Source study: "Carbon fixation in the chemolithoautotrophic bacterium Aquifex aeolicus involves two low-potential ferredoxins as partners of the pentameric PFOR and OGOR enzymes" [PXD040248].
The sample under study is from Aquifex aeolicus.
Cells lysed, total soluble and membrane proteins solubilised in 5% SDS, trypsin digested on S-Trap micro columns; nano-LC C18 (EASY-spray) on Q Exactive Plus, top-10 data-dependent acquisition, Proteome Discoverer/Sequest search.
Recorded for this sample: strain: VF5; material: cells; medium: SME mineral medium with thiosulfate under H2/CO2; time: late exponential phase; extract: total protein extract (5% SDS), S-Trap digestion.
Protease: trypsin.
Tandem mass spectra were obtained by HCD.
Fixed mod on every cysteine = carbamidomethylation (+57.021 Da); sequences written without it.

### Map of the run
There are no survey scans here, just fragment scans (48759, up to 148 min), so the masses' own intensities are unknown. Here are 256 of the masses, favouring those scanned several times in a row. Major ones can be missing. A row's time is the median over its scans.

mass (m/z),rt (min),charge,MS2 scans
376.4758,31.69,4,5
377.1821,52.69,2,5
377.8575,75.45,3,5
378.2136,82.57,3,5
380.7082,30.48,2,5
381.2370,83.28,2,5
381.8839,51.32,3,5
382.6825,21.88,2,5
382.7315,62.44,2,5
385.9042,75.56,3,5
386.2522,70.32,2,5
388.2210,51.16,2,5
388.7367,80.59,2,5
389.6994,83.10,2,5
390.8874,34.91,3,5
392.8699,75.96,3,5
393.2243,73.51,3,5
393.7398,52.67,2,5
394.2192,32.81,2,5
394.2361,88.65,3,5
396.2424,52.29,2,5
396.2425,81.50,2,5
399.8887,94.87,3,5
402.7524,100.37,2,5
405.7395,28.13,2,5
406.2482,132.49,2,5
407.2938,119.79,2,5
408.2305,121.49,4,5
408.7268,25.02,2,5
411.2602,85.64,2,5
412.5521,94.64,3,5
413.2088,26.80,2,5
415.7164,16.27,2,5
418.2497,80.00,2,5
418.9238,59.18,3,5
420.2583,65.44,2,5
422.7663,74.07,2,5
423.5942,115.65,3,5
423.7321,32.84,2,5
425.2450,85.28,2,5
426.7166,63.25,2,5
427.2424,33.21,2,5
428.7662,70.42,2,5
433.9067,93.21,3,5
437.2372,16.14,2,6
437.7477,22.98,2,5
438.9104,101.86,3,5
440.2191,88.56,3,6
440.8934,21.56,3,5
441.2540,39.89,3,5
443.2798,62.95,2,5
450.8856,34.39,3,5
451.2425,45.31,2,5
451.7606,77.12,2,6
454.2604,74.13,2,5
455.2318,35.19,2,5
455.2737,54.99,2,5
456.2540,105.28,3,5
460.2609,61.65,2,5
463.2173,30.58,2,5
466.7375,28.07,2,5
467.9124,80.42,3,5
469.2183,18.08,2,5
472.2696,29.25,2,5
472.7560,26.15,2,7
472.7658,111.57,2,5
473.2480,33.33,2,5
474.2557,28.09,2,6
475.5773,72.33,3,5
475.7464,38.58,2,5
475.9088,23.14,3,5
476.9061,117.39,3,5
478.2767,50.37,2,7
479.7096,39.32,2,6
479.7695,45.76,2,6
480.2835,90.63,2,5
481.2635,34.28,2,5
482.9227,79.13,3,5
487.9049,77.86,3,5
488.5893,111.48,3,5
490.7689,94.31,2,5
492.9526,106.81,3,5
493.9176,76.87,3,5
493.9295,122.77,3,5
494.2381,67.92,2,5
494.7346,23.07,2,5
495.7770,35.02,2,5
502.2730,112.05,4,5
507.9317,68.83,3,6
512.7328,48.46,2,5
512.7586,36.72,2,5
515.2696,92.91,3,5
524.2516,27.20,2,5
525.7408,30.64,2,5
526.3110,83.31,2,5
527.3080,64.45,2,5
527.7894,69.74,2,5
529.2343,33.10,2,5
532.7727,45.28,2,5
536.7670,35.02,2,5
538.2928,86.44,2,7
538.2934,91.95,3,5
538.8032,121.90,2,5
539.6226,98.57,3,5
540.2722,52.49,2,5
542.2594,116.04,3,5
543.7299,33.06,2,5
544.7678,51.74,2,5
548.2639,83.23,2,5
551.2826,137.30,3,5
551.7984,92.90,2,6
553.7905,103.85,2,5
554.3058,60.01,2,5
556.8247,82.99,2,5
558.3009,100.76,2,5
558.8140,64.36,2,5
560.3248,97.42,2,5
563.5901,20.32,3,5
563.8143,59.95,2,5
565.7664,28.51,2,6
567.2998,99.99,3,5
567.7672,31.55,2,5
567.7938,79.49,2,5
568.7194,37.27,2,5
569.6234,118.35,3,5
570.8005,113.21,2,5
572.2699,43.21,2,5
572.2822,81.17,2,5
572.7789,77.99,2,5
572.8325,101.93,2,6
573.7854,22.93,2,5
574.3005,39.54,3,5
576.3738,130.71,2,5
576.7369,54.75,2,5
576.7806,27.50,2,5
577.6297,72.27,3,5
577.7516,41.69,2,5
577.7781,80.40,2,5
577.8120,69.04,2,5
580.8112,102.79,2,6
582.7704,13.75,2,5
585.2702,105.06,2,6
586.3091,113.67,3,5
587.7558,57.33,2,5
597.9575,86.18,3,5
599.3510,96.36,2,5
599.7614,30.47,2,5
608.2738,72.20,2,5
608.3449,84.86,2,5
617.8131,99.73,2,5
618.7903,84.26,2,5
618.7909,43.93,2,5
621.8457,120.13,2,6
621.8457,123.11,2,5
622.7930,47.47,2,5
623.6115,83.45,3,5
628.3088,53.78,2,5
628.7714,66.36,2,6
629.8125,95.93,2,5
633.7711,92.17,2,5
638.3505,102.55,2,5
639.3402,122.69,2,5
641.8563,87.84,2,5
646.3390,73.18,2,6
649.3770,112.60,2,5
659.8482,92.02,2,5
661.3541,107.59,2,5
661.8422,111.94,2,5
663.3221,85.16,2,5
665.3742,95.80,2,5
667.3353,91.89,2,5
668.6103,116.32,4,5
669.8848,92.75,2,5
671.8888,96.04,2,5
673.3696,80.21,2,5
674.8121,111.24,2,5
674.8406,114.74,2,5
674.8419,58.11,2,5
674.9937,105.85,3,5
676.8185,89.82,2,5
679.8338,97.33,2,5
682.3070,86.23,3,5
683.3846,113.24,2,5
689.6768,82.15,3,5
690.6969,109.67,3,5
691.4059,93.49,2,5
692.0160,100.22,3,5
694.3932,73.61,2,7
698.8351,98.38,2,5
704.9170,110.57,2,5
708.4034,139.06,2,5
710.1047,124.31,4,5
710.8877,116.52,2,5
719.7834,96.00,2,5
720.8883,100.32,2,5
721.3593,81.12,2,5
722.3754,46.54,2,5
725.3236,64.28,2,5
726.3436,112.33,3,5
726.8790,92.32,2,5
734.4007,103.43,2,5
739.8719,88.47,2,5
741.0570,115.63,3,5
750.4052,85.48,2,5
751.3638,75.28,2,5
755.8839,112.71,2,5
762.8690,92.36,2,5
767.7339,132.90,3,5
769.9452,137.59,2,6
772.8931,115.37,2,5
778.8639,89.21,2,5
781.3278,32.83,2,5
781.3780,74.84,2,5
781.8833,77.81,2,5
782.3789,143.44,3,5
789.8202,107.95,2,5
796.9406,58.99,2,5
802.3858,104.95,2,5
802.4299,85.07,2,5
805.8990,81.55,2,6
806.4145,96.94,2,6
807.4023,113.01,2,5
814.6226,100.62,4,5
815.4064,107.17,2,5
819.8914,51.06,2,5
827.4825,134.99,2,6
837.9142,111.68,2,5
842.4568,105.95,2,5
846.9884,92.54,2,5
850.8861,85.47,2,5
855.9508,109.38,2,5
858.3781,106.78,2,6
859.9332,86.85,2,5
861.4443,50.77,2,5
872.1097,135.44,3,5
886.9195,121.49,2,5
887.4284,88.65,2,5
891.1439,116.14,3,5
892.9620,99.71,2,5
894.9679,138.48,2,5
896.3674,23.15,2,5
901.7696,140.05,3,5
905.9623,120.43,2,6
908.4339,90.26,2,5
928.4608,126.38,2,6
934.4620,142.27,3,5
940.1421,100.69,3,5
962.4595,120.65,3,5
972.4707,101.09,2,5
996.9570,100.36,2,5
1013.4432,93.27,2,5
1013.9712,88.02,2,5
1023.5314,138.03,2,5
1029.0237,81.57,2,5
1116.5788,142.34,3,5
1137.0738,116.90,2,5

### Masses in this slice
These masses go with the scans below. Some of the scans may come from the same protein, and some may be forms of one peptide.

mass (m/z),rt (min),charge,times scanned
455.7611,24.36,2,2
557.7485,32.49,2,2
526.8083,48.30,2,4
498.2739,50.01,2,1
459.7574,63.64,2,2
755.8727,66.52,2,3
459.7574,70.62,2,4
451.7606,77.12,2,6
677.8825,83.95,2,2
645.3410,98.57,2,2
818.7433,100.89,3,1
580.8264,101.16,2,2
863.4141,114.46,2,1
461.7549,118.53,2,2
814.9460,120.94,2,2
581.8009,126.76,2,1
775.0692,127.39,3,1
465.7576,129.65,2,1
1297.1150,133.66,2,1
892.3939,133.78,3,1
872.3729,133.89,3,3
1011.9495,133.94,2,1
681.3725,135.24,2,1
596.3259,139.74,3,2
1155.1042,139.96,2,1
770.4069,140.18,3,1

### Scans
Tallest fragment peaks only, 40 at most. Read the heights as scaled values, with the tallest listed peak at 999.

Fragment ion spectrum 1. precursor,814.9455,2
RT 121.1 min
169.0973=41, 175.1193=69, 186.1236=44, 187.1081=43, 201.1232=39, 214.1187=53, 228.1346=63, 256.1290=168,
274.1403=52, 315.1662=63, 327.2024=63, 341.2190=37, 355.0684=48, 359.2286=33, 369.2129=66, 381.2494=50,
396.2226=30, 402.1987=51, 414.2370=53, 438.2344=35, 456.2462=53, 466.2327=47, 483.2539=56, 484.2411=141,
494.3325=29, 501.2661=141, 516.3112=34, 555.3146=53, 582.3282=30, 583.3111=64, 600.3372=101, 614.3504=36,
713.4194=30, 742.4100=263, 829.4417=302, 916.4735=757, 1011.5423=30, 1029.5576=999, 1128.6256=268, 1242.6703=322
Assignments: y1 +R at 175.12, y4 +EVI at 516.31, y6 +PE at 742.41, y7 +S at 829.44, y8 +S at 916.47, y9 +L at 1029.56, y10 +V at 1128.63, y11 +N at 1242.67, b2 +VS at 187.11, b3 +S at 274.14, b5 +LN at 501.27, b6 +V at 600.34, b7 +L at 713.42, y9-H2O at 1011.54, b2-H2O at 169.10, b3-H2O at 256.13, b4-H2O at 369.21, b5-H2O at 483.25, b5-NH3 at 484.24, b6-H2O at 582.33, b6-NH3 at 583.31, int. NV-CO at 186.12, int. SL at 201.12, int. NV at 214.12, int. LN at 228.13, int. SLN at 315.17, int. LNV at 327.20, int. SSLN at 402.20, int. SLNV at 414.24
Peptide call: VSSLNVLSSPEEVIR
Posterior probability: 99%
Close rivals: none
Protein: AAA+ ATPase domain-containing protein (aq_240, O66604)

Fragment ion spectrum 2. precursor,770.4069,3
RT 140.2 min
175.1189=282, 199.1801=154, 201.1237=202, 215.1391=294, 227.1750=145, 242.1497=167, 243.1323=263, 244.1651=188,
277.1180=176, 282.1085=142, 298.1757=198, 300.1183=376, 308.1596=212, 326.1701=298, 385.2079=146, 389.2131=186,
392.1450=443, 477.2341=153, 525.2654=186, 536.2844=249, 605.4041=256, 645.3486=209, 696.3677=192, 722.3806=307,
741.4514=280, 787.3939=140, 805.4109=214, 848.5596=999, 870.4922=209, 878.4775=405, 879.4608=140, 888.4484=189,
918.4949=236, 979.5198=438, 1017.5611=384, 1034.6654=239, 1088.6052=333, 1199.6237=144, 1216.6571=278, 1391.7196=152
Assignments: y4 at 536.28, y6 +SV at 722.38, y8 +GV at 878.48, y9 +T at 979.52, y13 at 1391.72, y13²⁺ at 696.37, b2 +IQ at 242.15, b3 +F at 389.21, b7 at 805.41, b8 +L at 918.49, b7-H2O at 787.39, int. PSD-H2O at 282.11, int. LPS at 298.18, int. PSD at 300.12
Peptide call: IQFTSDLLPSDITGVSVFNQK
Posterior probability: 90%
Close rivals: none
Protein: AAA+ ATPase domain-containing protein (aq_240, O66604)

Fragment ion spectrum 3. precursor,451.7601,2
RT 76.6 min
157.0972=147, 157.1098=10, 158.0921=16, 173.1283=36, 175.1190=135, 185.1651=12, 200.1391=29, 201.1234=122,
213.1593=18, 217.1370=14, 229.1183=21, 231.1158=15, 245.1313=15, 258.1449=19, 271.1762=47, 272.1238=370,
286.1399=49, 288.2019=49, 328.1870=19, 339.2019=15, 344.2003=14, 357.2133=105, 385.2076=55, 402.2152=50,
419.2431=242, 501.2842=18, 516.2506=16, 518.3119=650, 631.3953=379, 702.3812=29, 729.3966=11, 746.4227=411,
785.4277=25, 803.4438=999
Assignments: y1 +R at 175.12, y2 +I at 288.20, y3 +M at 419.24, y4 +V at 518.31, y5 +I at 631.40, y6 +D at 746.42, y7 +G at 803.44, b2 +VG at 157.10, b3 +D at 272.12, b4 +I at 385.21, y1-H2O at 157.11, y1-NH3 at 158.09, y2-NH3 at 271.18, y3-NH3 at 402.22, y4-NH3 at 501.28, y6-NH3 at 729.40, y7-H2O at 785.43, a4 at 357.21, int. IV-CO at 185.17, int. DI-CO at 201.12, int. IV at 213.16, int. MI-CO at 217.14, int. DI at 229.12, int. VM at 231.12, int. MI at 245.13, int. GDI at 286.14, int. DIV at 328.19, int. IVM at 344.20
Peptide call: VGDIVMIR
Posterior probability: 99%
Close rivals: none
Protein: Small ribosomal subunit protein uS17 (rpsQ, O66439)

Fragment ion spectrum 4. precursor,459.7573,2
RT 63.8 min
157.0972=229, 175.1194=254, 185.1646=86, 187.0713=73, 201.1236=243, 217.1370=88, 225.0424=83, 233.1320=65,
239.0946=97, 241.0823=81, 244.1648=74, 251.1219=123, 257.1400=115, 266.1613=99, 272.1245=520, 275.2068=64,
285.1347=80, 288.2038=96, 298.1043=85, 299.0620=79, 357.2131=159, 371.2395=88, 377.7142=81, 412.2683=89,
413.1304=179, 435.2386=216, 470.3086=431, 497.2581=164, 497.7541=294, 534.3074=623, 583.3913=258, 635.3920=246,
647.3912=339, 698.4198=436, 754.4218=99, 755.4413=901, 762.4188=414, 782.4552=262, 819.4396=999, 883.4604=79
Compared with scan 3, this peptide measures about 15.99 Da heavier. Shared peaks include scan 3's b2, b3, y1 and y2. Moved by the same mass: scan 3's y3 to 435.24, y4 to 534.31, y5 to 647.39, y6 to 762.42, y7 to 819.44.
Assignments: y1 +R at 175.12, y2 +I at 288.20, y3 +M[+15.9949] at 435.24, y4 +V at 534.31, y5 +I at 647.39, y6 +D at 762.42, y7 +G at 819.44, b2 +VG at 157.10, b3 +D at 272.12, y3-CH4SO at 371.24, y4-CH4SO at 470.31, y5-CH4SO at 583.39, y6-CH4SO at 698.42, y7-CH4SO at 755.44
Peptide call: VGDIVM[+15.9949]IR
Posterior probability: 99%
Close rivals: none
Protein: Small ribosomal subunit protein uS17 (rpsQ, O66439)

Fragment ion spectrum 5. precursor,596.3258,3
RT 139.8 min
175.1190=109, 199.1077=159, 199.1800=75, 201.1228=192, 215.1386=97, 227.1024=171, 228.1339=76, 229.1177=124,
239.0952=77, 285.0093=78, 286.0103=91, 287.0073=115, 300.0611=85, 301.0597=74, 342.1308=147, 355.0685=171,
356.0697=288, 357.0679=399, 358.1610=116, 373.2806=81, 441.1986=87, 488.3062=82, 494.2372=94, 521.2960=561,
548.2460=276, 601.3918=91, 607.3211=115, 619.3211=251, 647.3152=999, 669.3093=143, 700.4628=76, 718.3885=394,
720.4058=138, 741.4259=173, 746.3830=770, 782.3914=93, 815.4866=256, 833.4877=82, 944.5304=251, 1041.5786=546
Assignments: y3 +LLK at 373.28, y4 +D at 488.31, y5 +L at 601.39, y6 +V at 700.46, y7 +D at 815.49, y8 +E at 944.53, y9 +P at 1041.58, y9²⁺ at 521.30, b4 at 548.25, b5 +V at 647.32, b6 +V at 746.38, a5 at 619.32, a6 at 718.39, int. PE-CO at 199.11, int. LD-CO at 201.12, int. PE at 227.10, int. LD at 229.12, int. PED at 342.13, int. VPED at 441.20, int. PEDVLD at 669.31
Peptide call: ERDFVVPEDVLDLLK
Posterior probability: 99%
Close rivals: none
Protein: AAA+ ATPase domain-containing protein (aq_240, O66604)

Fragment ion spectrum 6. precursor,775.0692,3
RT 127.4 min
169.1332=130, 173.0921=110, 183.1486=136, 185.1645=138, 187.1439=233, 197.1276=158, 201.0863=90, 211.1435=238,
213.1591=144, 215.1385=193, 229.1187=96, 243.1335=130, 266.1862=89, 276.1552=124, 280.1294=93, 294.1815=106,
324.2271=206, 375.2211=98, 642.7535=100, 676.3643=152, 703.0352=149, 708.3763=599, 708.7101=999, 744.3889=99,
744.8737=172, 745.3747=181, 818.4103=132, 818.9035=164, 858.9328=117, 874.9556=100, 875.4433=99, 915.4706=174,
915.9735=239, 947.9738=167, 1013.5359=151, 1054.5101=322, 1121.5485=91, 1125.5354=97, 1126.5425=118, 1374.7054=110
Assignments: y2 +EK at 276.16, y3 +V at 375.22, y11 at 1374.71, y12²⁺ +N at 744.87, y14²⁺ +VE at 858.93, y15²⁺ +L at 915.47, y17²⁺ +PV at 1013.54, y18³⁺ +P at 708.38, b2 +EA at 201.09, b3-H2O at 280.13, a2 at 173.09, y18³⁺ isotope at 708.71, y12²⁺ isotope at 745.37, y15²⁺ isotope at 915.97
Peptide call: EAPPVLVENPENHYVFLVEK
Posterior probability: 90%
Close rivals: none
Protein: L,D-TPase catalytic domain-containing protein (aq_183, O66569)

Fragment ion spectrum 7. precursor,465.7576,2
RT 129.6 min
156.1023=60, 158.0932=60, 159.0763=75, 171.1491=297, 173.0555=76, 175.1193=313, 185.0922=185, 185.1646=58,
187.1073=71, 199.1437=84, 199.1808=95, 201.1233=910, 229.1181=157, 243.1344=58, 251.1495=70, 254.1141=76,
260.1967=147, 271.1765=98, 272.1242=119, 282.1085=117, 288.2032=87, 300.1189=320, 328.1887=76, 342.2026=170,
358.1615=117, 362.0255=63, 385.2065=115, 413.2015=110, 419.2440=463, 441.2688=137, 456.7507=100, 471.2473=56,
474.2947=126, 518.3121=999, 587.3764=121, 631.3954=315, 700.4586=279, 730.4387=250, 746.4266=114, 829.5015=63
Against scan 3, the neutral mass is about 28.00 Da heavier. Shared peaks include that scan's y1, y2, y3, y4, y5 and y6. Moved by the same mass: that scan's b2 to 185.09, b3 to 300.12, b4 to 413.20.
Assignments: y1 +R at 175.12, y2 +I at 288.20, y3 +M at 419.24, y4 +V at 518.31, y5 +I at 631.40, y6 +D at 746.43, b2 +[+27.9949]-VG at 185.09, b3 +D at 300.12, b4 +I at 413.20, y1-NH3 at 158.09, y2-NH3 at 271.18, y4-NH3²⁺ at 251.15, b3-H2O at 282.11, a3 at 272.12, a4 at 385.21, precursor-H2O²⁺ at 456.75, int. GD at 173.06, int. DI-CO at 201.12, int. DI at 229.12, int. DIV at 328.19
Peptide call: [+27.9949]-VGDIVMIR
Posterior probability: 85%
Close rivals: none
Protein: Small ribosomal subunit protein uS17 (rpsQ, O66439)

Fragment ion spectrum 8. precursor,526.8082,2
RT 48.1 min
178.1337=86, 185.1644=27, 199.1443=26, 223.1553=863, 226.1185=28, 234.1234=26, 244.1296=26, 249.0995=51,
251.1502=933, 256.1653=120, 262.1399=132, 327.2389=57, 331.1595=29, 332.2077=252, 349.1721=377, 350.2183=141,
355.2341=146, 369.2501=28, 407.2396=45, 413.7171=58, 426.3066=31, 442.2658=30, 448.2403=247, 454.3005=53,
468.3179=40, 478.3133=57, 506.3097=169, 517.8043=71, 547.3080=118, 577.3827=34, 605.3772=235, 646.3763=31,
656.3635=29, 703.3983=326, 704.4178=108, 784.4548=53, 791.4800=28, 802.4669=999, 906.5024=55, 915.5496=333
Assignments: y2 +DK at 262.14, y3 +S at 349.17, y4 +V at 448.24, y5 +V at 547.31, y6 +V at 646.38, y7 +G at 703.40, y8 +V at 802.47, y9 +L at 915.55, b2 +HL at 251.15, b3 +V at 350.22, b4 +G at 407.24, b5 +V at 506.31, b6 +V at 605.38, b8 +VS at 791.48, b9 +D at 906.50, y2-H2O at 244.13, y3-H2O at 331.16, y8-H2O at 784.45, b3-H2O at 332.21, a2 at 223.16, a5 at 478.31, a6 at 577.38, precursor-H2O²⁺ at 517.80, int. VV at 199.14, int. VGV at 256.17, int. VGVV at 355.23, int. LVGV at 369.25
Peptide call: HLVGVVVSDK
Posterior probability: 99%
Close rivals: none
Protein: Small ribosomal subunit protein uS17 (rpsQ, O66439)

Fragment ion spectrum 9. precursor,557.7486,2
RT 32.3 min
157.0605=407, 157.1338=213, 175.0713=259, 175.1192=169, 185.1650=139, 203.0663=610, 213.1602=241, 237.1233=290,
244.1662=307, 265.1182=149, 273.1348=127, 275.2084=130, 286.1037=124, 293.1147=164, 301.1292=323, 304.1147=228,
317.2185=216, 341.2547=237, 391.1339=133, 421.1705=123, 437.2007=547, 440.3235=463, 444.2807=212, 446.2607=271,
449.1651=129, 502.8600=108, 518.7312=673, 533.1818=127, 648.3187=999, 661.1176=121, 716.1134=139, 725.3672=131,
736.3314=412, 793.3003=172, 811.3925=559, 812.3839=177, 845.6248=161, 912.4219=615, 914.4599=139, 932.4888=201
Assignments: y3 +GIK at 317.22, y4 +E at 446.26, y6 +SD at 648.32, y7 +Y at 811.39, y8 +T at 912.42, b2 +SD at 203.07, b3 +T at 304.11, b3-H2O at 286.10, b4-H2O at 449.17, a2 at 175.07
Peptide call: SDTYSDEGIK
Posterior probability: 99%
Close rivals: none
Protein: L,D-TPase catalytic domain-containing protein (aq_183, O66569)

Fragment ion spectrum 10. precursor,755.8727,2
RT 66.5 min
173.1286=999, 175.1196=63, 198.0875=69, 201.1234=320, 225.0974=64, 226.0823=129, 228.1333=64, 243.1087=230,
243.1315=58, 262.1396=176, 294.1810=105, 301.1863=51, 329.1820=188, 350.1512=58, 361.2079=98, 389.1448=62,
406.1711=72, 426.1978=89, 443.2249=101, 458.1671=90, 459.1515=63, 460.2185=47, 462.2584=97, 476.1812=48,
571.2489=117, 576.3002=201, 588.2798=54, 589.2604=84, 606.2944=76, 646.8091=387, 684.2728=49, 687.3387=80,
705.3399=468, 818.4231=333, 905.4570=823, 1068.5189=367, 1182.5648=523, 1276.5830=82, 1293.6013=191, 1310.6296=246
Assignments: y2 +DK at 262.14, y3 +V at 361.21, y4 +T at 462.26, y5 +N at 576.30, y6 +E at 705.34, y7 +I at 818.42, y8 +S at 905.46, y9 +Y at 1068.52, y10 +N at 1182.56, y11 +Q at 1310.63, b2 +TV at 201.12, b3 +Q at 329.18, b4 +N at 443.22, b5 +Y at 606.29, y11-NH3 at 1293.60, y11-H2O²⁺ at 646.81, b4-NH3 at 426.20, b5-H2O at 588.28, b5-NH3 at 589.26, a2 at 173.13, a3 at 301.19, int. VQ at 228.13, int. QN at 243.11, int. IE at 243.13, int. QNY at 406.17
Peptide call: TVQNYSIENTVDK
Posterior probability: 99%
Close rivals: none
Protein: Glucosyl transferase I (rfaG, O67880)

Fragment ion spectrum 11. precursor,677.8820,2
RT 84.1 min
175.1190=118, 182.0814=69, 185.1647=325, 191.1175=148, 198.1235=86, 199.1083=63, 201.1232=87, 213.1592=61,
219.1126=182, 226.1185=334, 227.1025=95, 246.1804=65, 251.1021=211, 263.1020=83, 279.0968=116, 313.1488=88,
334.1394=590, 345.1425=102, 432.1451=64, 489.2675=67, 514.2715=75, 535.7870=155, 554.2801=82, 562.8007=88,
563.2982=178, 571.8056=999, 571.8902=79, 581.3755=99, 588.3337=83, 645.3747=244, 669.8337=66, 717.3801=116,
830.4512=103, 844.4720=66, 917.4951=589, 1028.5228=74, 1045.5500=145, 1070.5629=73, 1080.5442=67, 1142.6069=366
Assignments: y2 +VK at 246.18, y4 +EN at 489.27, y5 +V at 588.33, y6 +E at 717.38, y7 +L at 830.45, y8 +S at 917.50, y9 +Q at 1045.55, y10 +P at 1142.61, y10²⁺ at 571.81, b2 +VI at 213.16, y9-NH3 at 1028.52, y9-H2O²⁺ at 514.27, y10-H2O²⁺ at 562.80, y10-NH3²⁺ at 563.30, a2 at 185.16, int. PQ-CO at 198.12, int. SL at 201.12, int. PQ at 226.12, int. PQS at 313.15
Peptide call: VIPQSLEVENVK
Posterior probability: 99%
Close rivals: none
Protein: L,D-TPase catalytic domain-containing protein (aq_183, O66569)

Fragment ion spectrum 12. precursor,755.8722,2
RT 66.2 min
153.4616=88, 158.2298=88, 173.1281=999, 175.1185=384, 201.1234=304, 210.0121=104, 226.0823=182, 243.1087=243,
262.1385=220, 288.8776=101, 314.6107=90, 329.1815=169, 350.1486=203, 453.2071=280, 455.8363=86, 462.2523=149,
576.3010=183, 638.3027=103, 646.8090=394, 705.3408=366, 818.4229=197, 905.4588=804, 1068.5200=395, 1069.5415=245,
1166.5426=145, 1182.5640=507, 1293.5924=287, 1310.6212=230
Same precursor as scan 10 and at about the same time. Shared peaks include that scan's y4, y5, y6, y7, y8, y9, y10 and y11.
Assignments: y2 +DK at 262.14, y4 +TV at 462.25, y5 +N at 576.30, y6 +E at 705.34, y7 +I at 818.42, y8 +S at 905.46, y9 +Y at 1068.52, y10 +N at 1182.56, y11 +Q at 1310.62, b2 +TV at 201.12, b3 +Q at 329.18, y11-NH3 at 1293.59, y11-H2O²⁺ at 646.81, a2 at 173.13, int. QN at 243.11
Peptide call: TVQNYSIENTVDK
Posterior probability: 99%
Close rivals: none
Protein: Glucosyl transferase I (rfaG, O67880)

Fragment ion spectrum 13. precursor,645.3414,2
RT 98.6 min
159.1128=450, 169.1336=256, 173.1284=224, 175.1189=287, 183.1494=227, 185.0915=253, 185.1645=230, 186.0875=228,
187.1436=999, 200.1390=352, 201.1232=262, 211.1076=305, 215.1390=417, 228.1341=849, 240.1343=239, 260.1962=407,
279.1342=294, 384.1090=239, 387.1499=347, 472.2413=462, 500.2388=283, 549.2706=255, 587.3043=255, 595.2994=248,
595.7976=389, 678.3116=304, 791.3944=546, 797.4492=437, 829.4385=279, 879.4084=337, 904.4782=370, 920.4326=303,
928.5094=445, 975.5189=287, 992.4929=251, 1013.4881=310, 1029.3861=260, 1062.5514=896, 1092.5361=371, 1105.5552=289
Assignments: y5 at 549.27, y6 +E at 678.31, y7 +L at 791.39, y8 +L at 904.48, y9 +A at 975.52, y10 +S at 1062.55, b2 +VQ at 228.13, b2-NH3 at 211.11, a2 at 200.14
Peptide call: VQSALLEAMAEK
Posterior probability: 99%
Close rivals: none
Protein: AAA+ ATPase domain-containing protein (aq_240, O66604)

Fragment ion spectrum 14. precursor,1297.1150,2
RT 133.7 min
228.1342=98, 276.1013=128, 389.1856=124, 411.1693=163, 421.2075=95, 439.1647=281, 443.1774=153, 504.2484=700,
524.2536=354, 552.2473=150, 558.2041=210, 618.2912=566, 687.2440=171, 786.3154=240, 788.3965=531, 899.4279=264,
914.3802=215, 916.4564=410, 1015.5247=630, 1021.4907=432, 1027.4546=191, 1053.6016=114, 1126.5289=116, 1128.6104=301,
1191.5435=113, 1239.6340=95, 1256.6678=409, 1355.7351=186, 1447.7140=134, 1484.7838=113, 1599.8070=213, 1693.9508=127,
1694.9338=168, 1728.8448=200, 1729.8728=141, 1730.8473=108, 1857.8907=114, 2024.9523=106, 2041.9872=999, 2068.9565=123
Assignments: y4 at 504.25, y5 +N at 618.29, y7 +GI at 788.40, y8 +Q at 916.46, y9 +V at 1015.52, y10 +I at 1128.61, y11 +Q at 1256.67, y12 +V at 1355.74, y13 +E at 1484.78, y14 +D at 1599.81, y15 +E at 1728.84, y16 +E at 1857.89, y18 +PS at 2041.99, y18²⁺ at 1021.49, b4 at 389.19, b5 +Y at 552.25, y8-NH3 at 899.43, y11-NH3 at 1239.63, y18-NH3 at 2024.95, a5 at 524.25, int. VQ at 228.13, int. SMG at 276.10, int. SMGY at 439.16, int. PSEE at 443.18, int. PSEED at 558.20, int. PSEEDE at 687.24
Peptide call: ISMGYPSEEDEVQIVQGINPMEK
Posterior probability: 99%
Close rivals: none
Protein: AAA+ ATPase domain-containing protein (aq_240, O66604)

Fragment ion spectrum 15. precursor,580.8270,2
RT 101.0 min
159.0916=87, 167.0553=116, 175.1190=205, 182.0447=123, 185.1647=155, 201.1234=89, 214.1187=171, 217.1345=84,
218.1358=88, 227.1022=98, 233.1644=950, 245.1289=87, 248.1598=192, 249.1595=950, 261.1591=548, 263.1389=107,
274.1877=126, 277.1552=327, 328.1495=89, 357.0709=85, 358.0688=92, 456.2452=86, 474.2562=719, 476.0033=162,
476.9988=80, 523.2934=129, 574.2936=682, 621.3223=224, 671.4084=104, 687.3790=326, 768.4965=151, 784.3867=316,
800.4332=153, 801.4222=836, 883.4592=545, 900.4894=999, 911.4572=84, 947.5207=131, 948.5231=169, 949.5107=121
Assignments: y1 +R at 175.12, y2 +V at 274.19, y5 +GNE at 574.29, y6 +I at 687.38, y7 +N at 801.42, y8 +V at 900.49, b2 +FI at 261.16, y8-NH3 at 883.46, a2 at 233.16, int. VN at 214.12
Peptide call: FIVNIGNEVR
Posterior probability: 99%
Close rivals: none
Protein: AAA+ ATPase domain-containing protein (aq_240, O66604)

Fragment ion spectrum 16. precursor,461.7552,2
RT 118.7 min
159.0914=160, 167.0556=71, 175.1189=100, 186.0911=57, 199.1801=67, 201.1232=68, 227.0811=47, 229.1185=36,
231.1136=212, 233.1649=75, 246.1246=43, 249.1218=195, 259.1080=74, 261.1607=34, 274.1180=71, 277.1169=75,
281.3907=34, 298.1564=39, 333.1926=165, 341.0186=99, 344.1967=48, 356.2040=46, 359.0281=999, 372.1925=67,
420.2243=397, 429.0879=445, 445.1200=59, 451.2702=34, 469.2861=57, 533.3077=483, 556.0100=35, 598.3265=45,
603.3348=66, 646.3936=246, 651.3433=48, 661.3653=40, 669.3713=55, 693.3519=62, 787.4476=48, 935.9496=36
Assignments: y2 +WK at 333.19, y3 +S at 420.22, y4 +L at 533.31, y5 +I at 646.39, b2 +EF at 277.12, b2-H2O at 259.11, b3-H2O at 372.19, a2 at 249.12, immonium W at 159.09
Peptide call: EFILSWK
Posterior probability: 98%
Close rivals: none
Protein: L,D-TPase catalytic domain-containing protein (aq_183, O66569)

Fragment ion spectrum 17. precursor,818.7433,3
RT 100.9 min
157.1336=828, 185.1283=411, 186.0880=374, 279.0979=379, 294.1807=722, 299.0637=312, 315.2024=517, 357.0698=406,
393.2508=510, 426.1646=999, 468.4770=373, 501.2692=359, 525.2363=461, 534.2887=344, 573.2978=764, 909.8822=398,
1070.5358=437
Assignments: -
Peptide call: no peptide assigned

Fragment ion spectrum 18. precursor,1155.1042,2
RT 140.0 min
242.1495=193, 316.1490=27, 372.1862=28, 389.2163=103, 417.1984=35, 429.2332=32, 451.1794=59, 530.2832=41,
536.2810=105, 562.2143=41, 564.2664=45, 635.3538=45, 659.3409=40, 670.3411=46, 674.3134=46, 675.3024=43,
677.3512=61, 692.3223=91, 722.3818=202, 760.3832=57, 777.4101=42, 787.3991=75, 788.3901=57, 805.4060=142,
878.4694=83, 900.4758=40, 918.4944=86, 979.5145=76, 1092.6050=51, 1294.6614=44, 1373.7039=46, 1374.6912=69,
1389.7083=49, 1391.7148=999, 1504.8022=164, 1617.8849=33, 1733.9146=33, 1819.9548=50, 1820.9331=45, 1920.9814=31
The same neutral mass as scan 2, at another charge and at about the same time. Recurring here: scan 2's b3, b7, b8, y4, y6, y8, y9 and y13.
Assignments: y4 at 536.28, y5 +V at 635.35, y6 +S at 722.38, y8 +GV at 878.47, y9 +T at 979.51, y10 +I at 1092.61, y12 +SD at 1294.66, y13 +P at 1391.71, y14 +L at 1504.80, y15 +L at 1617.88, y17 +SD at 1819.95, b2 +IQ at 242.15, b3 +F at 389.22, b6 +TSD at 692.32, b7 +L at 805.41, b8 +L at 918.49, b18 at 1920.98, y13-H2O at 1373.70, y13-NH3 at 1374.69, b3-NH3 at 372.19, b6-H2O at 674.31, b6-NH3 at 675.30, b7-H2O at 787.40, b7-NH3 at 788.39, b8-H2O at 900.48, a7 at 777.41, int. SDL at 316.15, int. TSDL at 417.20, int. SDLL at 429.23, int. FTSD at 451.18
Peptide call: IQFTSDLLPSDITGVSVFNQK
Posterior probability: 99%
Close rivals: none
Protein: AAA+ ATPase domain-containing protein (aq_240, O66604)

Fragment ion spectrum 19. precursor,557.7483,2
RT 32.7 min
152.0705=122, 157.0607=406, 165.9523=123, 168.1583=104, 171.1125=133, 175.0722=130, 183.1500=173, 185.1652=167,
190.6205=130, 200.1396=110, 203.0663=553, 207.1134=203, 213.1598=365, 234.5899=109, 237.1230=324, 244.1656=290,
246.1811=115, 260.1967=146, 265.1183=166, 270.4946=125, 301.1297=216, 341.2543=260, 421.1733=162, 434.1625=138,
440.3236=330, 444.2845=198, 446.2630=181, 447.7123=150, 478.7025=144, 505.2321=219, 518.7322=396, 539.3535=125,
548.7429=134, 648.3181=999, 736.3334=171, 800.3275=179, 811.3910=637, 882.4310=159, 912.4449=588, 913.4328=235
Same precursor as scan 9 and at about the same time. The peaks in common include scan 9's b2, y4, y6 and y7.
Assignments: y2 +IK at 260.20, y4 +EG at 446.26, y6 +SD at 648.32, y7 +Y at 811.39, y8 +T at 912.44, b2 +SD at 203.07, y8-H2O²⁺ at 447.71, y9-H2O²⁺ at 505.23, a2 at 175.07, precursor-H2O²⁺ at 548.74
Peptide call: SDTYSDEGIK
Posterior probability: 99%
Close rivals: none
Protein: L,D-TPase catalytic domain-containing protein (aq_183, O66569)

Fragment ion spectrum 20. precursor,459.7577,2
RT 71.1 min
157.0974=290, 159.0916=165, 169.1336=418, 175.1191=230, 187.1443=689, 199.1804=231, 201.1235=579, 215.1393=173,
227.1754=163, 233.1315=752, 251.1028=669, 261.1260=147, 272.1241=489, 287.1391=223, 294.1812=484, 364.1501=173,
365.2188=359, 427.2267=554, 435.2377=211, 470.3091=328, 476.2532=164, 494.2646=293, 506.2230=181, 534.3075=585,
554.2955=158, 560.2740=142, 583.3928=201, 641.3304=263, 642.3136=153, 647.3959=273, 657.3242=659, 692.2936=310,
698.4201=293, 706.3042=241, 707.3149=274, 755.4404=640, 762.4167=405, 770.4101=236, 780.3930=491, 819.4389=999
The same precursor as scan 4, but 7 min later. Shared peaks include scan 4's b2, b3, y1, y3, y4, y5, y6 and y7.
Assignments: y1 +R at 175.12, y3 +M[+15.9949]I at 435.24, y4 +V at 534.31, y5 +I at 647.40, y6 +D at 762.42, y7 +G at 819.44, b2 +VG at 157.10, b3 +D at 272.12, y4-CH4SO at 470.31, y5-CH4SO at 583.39, y6-CH4SO at 698.42, y7-CH4SO at 755.44
Peptide call: VGDIVM[+15.9949]IR
Posterior probability: 99%
Close rivals: none
Protein: Small ribosomal subunit protein uS17 (rpsQ, O66439)
Apparently also in the isolation window: M[+15.9949]LYEAFK [z=2] - b2 at 261.13, y2 at 294.18, y3 at 365.22, y4 at 494.26, y5 at 657.32, y6 at 770.41

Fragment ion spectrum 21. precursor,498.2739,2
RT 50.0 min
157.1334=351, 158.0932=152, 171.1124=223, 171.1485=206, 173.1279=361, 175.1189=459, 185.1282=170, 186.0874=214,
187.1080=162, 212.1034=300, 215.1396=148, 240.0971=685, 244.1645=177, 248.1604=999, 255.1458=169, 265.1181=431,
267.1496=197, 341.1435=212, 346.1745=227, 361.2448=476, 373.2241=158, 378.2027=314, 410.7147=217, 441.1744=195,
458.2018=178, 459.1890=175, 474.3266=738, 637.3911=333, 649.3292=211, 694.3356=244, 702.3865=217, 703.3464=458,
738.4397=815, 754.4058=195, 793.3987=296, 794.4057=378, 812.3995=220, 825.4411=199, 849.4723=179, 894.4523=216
Assignments: y2 +TK at 248.16, y3 +I at 361.24, y4 +L at 474.33, y5 +Y at 637.39, y6 +T at 738.44, y7-NH3 at 849.47, b2-H2O at 240.10, b3-H2O at 341.14, int. TYL at 378.20
Peptide call: EQTYLITK
Posterior probability: 99%
Close rivals: none
Protein: Glucosyl transferase I (rfaG, O67880)

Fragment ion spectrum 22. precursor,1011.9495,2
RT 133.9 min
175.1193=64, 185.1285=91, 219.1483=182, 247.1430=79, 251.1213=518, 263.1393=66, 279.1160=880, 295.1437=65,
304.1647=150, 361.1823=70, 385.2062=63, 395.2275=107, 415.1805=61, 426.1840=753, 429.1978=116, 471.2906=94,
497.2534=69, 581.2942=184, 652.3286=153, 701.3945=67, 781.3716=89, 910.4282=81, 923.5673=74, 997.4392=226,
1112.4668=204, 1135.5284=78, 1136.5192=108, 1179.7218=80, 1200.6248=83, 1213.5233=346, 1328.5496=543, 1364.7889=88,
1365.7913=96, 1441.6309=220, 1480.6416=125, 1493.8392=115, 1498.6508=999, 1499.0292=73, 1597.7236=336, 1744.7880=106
Assignments: y3 +TFK at 395.23, y5 +GE at 581.29, y6 +A at 652.33, y7 +E at 781.37, y9 +SE at 997.44, y10 +D at 1112.47, y11 +T at 1213.52, y12 +D at 1328.55, y13 +L at 1441.63, y14 +G at 1498.65, y15 +V at 1597.72, y16 +F at 1744.79, b2 +MF at 279.12, b3 +F at 426.18, y14-H2O at 1480.64, a2 at 251.12, int. FV-CO at 219.15, int. FV at 247.14, int. FF at 295.14, int. FVG at 304.16, int. VGLD at 385.21
Peptide call: MFFVGLDTDSEEAGETFK
Posterior probability: 99%
Close rivals: none
Protein: Glucosyl transferase I (rfaG, O67880)

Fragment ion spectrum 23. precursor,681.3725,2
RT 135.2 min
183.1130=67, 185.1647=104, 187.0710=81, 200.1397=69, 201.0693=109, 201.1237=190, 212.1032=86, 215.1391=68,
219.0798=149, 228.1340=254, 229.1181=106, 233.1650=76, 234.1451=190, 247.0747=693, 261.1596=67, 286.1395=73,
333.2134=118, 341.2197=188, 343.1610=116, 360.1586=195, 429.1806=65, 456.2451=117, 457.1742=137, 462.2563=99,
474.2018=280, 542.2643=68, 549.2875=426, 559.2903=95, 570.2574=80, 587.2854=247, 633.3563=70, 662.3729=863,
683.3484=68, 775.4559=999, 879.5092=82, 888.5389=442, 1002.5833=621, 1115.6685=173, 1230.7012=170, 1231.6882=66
Assignments: y2 +SK at 234.15, y3 +V at 333.21, y4 +E at 462.26, y5 +S at 549.29, y6 +I at 662.37, y7 +I at 775.46, y8 +L at 888.54, y9 +N at 1002.58, y10 +I at 1115.67, y11 +D at 1230.70, b2 +MD at 247.07, b3 +I at 360.16, b4 +N at 474.20, b5 +L at 587.29, b4-NH3 at 457.17, b5-NH3 at 570.26, b6-NH3 at 683.35, a2 at 219.08, a5 at 559.29, int. IS-H2O at 183.11, int. IN-CO at 200.14, int. IS at 201.12, int. IN at 228.13, int. DI at 229.12, int. INL at 341.22, int. DIN at 343.16, int. DINL at 456.25
Peptide call: MDINLIISEVSK
Posterior probability: 99%
Close rivals: none
Protein: AAA+ ATPase domain-containing protein (aq_240, O66604)

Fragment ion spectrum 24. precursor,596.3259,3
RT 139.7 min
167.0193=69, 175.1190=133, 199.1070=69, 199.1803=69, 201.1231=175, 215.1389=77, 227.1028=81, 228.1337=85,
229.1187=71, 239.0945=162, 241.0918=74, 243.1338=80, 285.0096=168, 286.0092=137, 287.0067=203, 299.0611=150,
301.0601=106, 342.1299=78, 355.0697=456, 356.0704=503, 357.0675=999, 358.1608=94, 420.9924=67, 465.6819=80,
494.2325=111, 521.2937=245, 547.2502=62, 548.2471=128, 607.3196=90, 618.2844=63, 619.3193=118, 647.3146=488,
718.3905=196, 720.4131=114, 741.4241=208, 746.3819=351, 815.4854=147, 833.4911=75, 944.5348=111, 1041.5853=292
Same precursor as scan 5 and at about the same time. The peaks in common include scan 5's b4, b5, b6, y7, y8, y9 and y9²⁺.
Assignments: y7 at 815.49, y8 +E at 944.53, y9 +P at 1041.59, y9²⁺ at 521.29, b4 at 548.25, b5 +V at 647.31, b6 +V at 746.38, a5 at 619.32, a6 at 718.39, int. PED at 342.13
Peptide call: ERDFVVPEDVLDLLK
Posterior probability: 90%
Close rivals: none
Protein: AAA+ ATPase domain-containing protein (aq_240, O66604)

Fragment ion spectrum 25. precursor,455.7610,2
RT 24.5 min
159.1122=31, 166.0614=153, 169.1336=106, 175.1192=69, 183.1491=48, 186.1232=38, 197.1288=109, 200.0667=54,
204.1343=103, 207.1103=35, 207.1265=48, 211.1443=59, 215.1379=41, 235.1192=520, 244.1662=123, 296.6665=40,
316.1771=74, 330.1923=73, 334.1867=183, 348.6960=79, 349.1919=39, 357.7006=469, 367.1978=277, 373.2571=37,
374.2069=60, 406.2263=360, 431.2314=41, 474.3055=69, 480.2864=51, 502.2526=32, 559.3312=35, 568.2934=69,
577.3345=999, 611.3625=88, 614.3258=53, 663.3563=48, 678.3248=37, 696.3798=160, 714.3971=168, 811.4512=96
Assignments: y2 +GK at 204.13, y3 +Y at 367.20, y4 +I at 480.29, y5 +P at 577.33, y6 +H at 714.40, y6²⁺ at 357.70, y7 +P at 811.45, y7²⁺ at 406.23, b2 +VP at 197.13, b3 +H at 334.19, y2-H2O at 186.12, b3-H2O at 316.18, a2 at 169.13, int. PI-CO at 183.15, int. PI at 211.14, int. PH at 235.12, int. PIY at 374.21, int. PIYG at 431.23
Peptide call: VPHPIYGK
Posterior probability: 99%
Close rivals: none
Protein: Small ribosomal subunit protein uS17 (rpsQ, O66439)

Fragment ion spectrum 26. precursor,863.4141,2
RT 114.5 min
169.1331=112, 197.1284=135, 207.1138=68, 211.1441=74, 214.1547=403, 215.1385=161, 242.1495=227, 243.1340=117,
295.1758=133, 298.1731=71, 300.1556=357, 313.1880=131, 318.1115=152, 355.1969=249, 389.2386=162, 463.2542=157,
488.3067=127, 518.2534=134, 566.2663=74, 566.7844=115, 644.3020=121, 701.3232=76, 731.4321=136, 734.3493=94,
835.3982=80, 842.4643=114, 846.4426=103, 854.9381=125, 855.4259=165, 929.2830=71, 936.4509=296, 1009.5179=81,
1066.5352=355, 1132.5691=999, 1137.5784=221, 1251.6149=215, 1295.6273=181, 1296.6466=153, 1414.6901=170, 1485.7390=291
Assignments: y7 at 734.35, y8 +T at 835.40, y9 +T at 936.45, y11 +PV at 1132.57, y11²⁺ at 566.78, y12 +Y at 1295.63, b2 +LE at 243.13, b3 +G at 300.16, a2 at 215.14, int. EGM at 318.11
Peptide call: LEGMYPVTTGMNIGDK
Posterior probability: 99%
Close rivals: none
Protein: L,D-TPase catalytic domain-containing protein (aq_183, O66569)
Apparently also in the isolation window: QIAYNAGYDGSVVLEK [z=2] - b2 at 242.15, b3 at 313.19, y3 at 389.24, y4 at 488.31, y7 at 731.43, y9 at 1009.52, y10 at 1066.54, y11 at 1137.58, y12 at 1251.61, y13 at 1414.69

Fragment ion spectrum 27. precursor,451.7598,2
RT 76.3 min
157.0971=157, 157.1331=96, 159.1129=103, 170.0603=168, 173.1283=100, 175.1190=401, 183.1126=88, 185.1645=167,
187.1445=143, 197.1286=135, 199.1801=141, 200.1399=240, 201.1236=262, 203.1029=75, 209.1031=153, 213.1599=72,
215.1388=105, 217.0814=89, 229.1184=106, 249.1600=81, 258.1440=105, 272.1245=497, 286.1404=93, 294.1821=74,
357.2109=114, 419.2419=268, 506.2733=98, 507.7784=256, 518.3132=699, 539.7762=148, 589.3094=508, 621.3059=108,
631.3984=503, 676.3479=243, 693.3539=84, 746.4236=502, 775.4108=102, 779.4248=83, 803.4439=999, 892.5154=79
The same precursor as scan 3 and at about the same time. The peaks in common include scan 3's b2, b3, y1, y3, y4, y5, y6 and y7.
Assignments: y1 +R at 175.12, y3 +MI at 419.24, y4 +V at 518.31, y5 +I at 631.40, y6 +D at 746.42, y7 +G at 803.44, b2 +VG at 157.10, b3 +D at 272.12, int. IV-CO at 185.16, int. DI-CO at 201.12, int. IV at 213.16, int. DI at 229.12, int. GDI at 286.14
Peptide call: VGDIVMIR
Posterior probability: 99%
Close rivals: none
Protein: Small ribosomal subunit protein uS17 (rpsQ, O66439)

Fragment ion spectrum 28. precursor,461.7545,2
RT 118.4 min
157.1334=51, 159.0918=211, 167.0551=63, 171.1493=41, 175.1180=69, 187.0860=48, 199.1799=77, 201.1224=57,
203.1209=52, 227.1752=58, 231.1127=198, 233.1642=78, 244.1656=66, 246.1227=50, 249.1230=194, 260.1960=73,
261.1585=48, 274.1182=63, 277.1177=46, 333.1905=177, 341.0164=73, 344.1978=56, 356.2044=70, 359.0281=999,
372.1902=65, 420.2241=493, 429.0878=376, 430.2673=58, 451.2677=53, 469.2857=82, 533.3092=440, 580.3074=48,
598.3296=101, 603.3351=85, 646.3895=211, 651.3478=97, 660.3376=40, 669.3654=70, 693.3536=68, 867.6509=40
Same precursor as scan 16 and at about the same time. The peaks in common include scan 16's b2, y2, y3, y4 and y5.
Assignments: y2 +WK at 333.19, y3 +S at 420.22, y4 +L at 533.31, y5 +I at 646.39, b2 +EF at 277.12, b3-H2O at 372.19, a2 at 249.12, immonium W at 159.09
Peptide call: EFILSWK
Posterior probability: 99%
Close rivals: none
Protein: L,D-TPase catalytic domain-containing protein (aq_183, O66569)

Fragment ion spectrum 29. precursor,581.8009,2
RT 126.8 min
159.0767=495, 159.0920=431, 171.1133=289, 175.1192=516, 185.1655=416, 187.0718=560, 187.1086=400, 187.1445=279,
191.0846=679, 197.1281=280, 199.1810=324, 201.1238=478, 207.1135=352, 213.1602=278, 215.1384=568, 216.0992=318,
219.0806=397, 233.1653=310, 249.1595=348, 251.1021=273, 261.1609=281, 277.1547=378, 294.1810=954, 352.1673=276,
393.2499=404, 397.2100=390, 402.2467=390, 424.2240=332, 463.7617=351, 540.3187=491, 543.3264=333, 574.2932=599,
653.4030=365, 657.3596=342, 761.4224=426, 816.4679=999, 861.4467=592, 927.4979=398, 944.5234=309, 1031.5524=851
Assignments: y2 +FK at 294.18, y3 +V at 393.25, y4 +F at 540.32, y5 +L at 653.40, y6 +Y at 816.47, y7 +Q at 944.52, y8 +S at 1031.55, b2 +MS at 219.08, y2-NH3 at 277.15, y7-NH3 at 927.50, a2 at 191.08, int. YLF at 424.22
Peptide call: MSQYLFVFK
Posterior probability: 99%
Close rivals: none
Protein: L,D-TPase catalytic domain-containing protein (aq_183, O66569)

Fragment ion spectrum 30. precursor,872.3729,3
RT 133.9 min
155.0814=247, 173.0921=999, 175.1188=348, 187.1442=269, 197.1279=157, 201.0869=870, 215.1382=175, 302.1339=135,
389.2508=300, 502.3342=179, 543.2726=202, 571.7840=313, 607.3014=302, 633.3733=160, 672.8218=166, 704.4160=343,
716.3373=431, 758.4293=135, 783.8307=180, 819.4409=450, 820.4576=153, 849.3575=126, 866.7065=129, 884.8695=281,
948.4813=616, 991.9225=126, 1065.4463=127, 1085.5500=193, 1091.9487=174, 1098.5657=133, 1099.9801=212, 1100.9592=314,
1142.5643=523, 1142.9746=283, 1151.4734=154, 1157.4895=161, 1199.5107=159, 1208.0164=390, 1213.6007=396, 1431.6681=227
Assignments: -
Peptide call: none found

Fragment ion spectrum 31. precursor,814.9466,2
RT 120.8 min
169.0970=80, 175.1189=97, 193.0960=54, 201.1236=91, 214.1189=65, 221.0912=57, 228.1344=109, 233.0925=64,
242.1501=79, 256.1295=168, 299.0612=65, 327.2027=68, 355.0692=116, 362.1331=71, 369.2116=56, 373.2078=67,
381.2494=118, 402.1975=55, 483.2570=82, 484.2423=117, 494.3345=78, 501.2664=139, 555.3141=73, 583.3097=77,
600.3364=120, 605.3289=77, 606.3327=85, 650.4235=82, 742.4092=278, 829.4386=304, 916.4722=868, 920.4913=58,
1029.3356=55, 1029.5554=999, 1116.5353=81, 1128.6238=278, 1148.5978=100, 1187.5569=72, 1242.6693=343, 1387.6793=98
Same precursor as scan 1 and at about the same time. Shared peaks include scan 1's b6, y1, y6, y7, y8, y9, y10 and y11.
Assignments: y1 +R at 175.12, y6 at 742.41, y7 +S at 829.44, y8 +S at 916.47, y9 +L at 1029.56, y10 +V at 1128.62, y11 +N at 1242.67, b5 at 501.27, b6 +V at 600.34, b2-H2O at 169.10, b3-H2O at 256.13, b4-H2O at 369.21, b5-H2O at 483.26, b5-NH3 at 484.24, b6-NH3 at 583.31, int. SL at 201.12, int. NV at 214.12, int. LN at 228.13, int. LNV at 327.20, int. SSLN at 402.20
Peptide call: VSSLNVLSSPEEVIR
Posterior probability: 99%
Close rivals: none
Protein: AAA+ ATPase domain-containing protein (aq_240, O66604)

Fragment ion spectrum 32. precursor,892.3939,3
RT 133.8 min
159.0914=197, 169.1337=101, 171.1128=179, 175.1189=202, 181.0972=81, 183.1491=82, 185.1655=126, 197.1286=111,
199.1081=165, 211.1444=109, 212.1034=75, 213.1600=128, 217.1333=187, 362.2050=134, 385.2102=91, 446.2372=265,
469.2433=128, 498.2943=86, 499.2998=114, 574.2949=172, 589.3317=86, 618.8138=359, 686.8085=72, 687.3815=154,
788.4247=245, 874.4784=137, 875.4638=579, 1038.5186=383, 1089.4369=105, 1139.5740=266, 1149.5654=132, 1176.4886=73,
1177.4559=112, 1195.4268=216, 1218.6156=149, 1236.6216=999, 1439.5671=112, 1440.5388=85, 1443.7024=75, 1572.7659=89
Assignments: -
Peptide call: no confident match

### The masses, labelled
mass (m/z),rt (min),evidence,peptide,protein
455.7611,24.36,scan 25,VPHPIYGK,rpsQ
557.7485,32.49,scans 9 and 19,SDTYSDEGIK,"L,D-TPase catalytic domain-containing protein (O66569)"
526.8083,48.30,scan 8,HLVGVVVSDK,rpsQ
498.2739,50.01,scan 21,EQTYLITK,rfaG
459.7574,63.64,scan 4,VGDIVM[+15.9949]IR,rpsQ
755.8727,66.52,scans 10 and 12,TVQNYSIENTVDK,rfaG
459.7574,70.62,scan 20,VGDIVM[+15.9949]IR,rpsQ
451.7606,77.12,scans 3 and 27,VGDIVMIR,rpsQ
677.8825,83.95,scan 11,VIPQSLEVENVK,"L,D-TPase catalytic domain-containing protein (O66569)"
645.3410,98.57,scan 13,VQSALLEAMAEK,AAA+ ATPase domain-containing protein (O66604)
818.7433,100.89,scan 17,no label,-
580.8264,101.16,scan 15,FIVNIGNEVR,AAA+ ATPase domain-containing protein (O66604)
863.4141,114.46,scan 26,LEGMYPVTTGMNIGDK,"L,D-TPase catalytic domain-containing protein (O66569)"
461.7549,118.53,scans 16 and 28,EFILSWK,"L,D-TPase catalytic domain-containing protein (O66569)"
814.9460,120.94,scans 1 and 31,VSSLNVLSSPEEVIR,AAA+ ATPase domain-containing protein (O66604)
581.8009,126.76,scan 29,MSQYLFVFK,"L,D-TPase catalytic domain-containing protein (O66569)"
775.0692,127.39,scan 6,EAPPVLVENPENHYVFLVEK,"L,D-TPase catalytic domain-containing protein (O66569)"
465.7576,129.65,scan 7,[+27.9949]-VGDIVMIR,rpsQ
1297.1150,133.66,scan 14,ISMGYPSEEDEVQIVQGINPMEK,AAA+ ATPase domain-containing protein (O66604)
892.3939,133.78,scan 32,no label,-
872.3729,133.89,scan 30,no label,-
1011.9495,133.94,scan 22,MFFVGLDTDSEEAGETFK,rfaG
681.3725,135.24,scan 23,MDINLIISEVSK,AAA+ ATPase domain-containing protein (O66604)
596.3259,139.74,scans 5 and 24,ERDFVVPEDVLDLLK,AAA+ ATPase domain-containing protein (O66604)
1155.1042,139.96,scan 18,IQFTSDLLPSDITGVSVFNQK,AAA+ ATPase domain-containing protein (O66604)
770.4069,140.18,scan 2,IQFTSDLLPSDITGVSVFNQK,AAA+ ATPase domain-containing protein (O66604)

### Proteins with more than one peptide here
- Scans 1, 2, 5, 13, 14, 15, 18, 23, 24 and 31: 7 peptides of AAA+ ATPase domain-containing protein (aq_240, O66604). These scans cover residues 1-12, 62-82, 110-121, 165-202, 219-228 and 257-271 of its 300 residues.
- Scans 3, 4, 7, 8, 20, 25 and 27: 3 peptides of Small ribosomal subunit protein uS17 (rpsQ, O66439). These scans cover residues 16-25, 38-45 and 64-71 of its 107 residues.
- Scans 6, 9, 11, 16, 19, 26, 28 and 29: 6 peptides of L,D-TPase catalytic domain-containing protein (aq_183, O66569). These scans cover residues 125-153, 157-172, 272-290 and 366-375 of its 397 residues.
- Scans 10, 12, 21 and 22: 3 peptides of Glucosyl transferase I (rfaG, O67880). These scans cover residues 18-25, 224-241 and 345-357 of its 368 residues.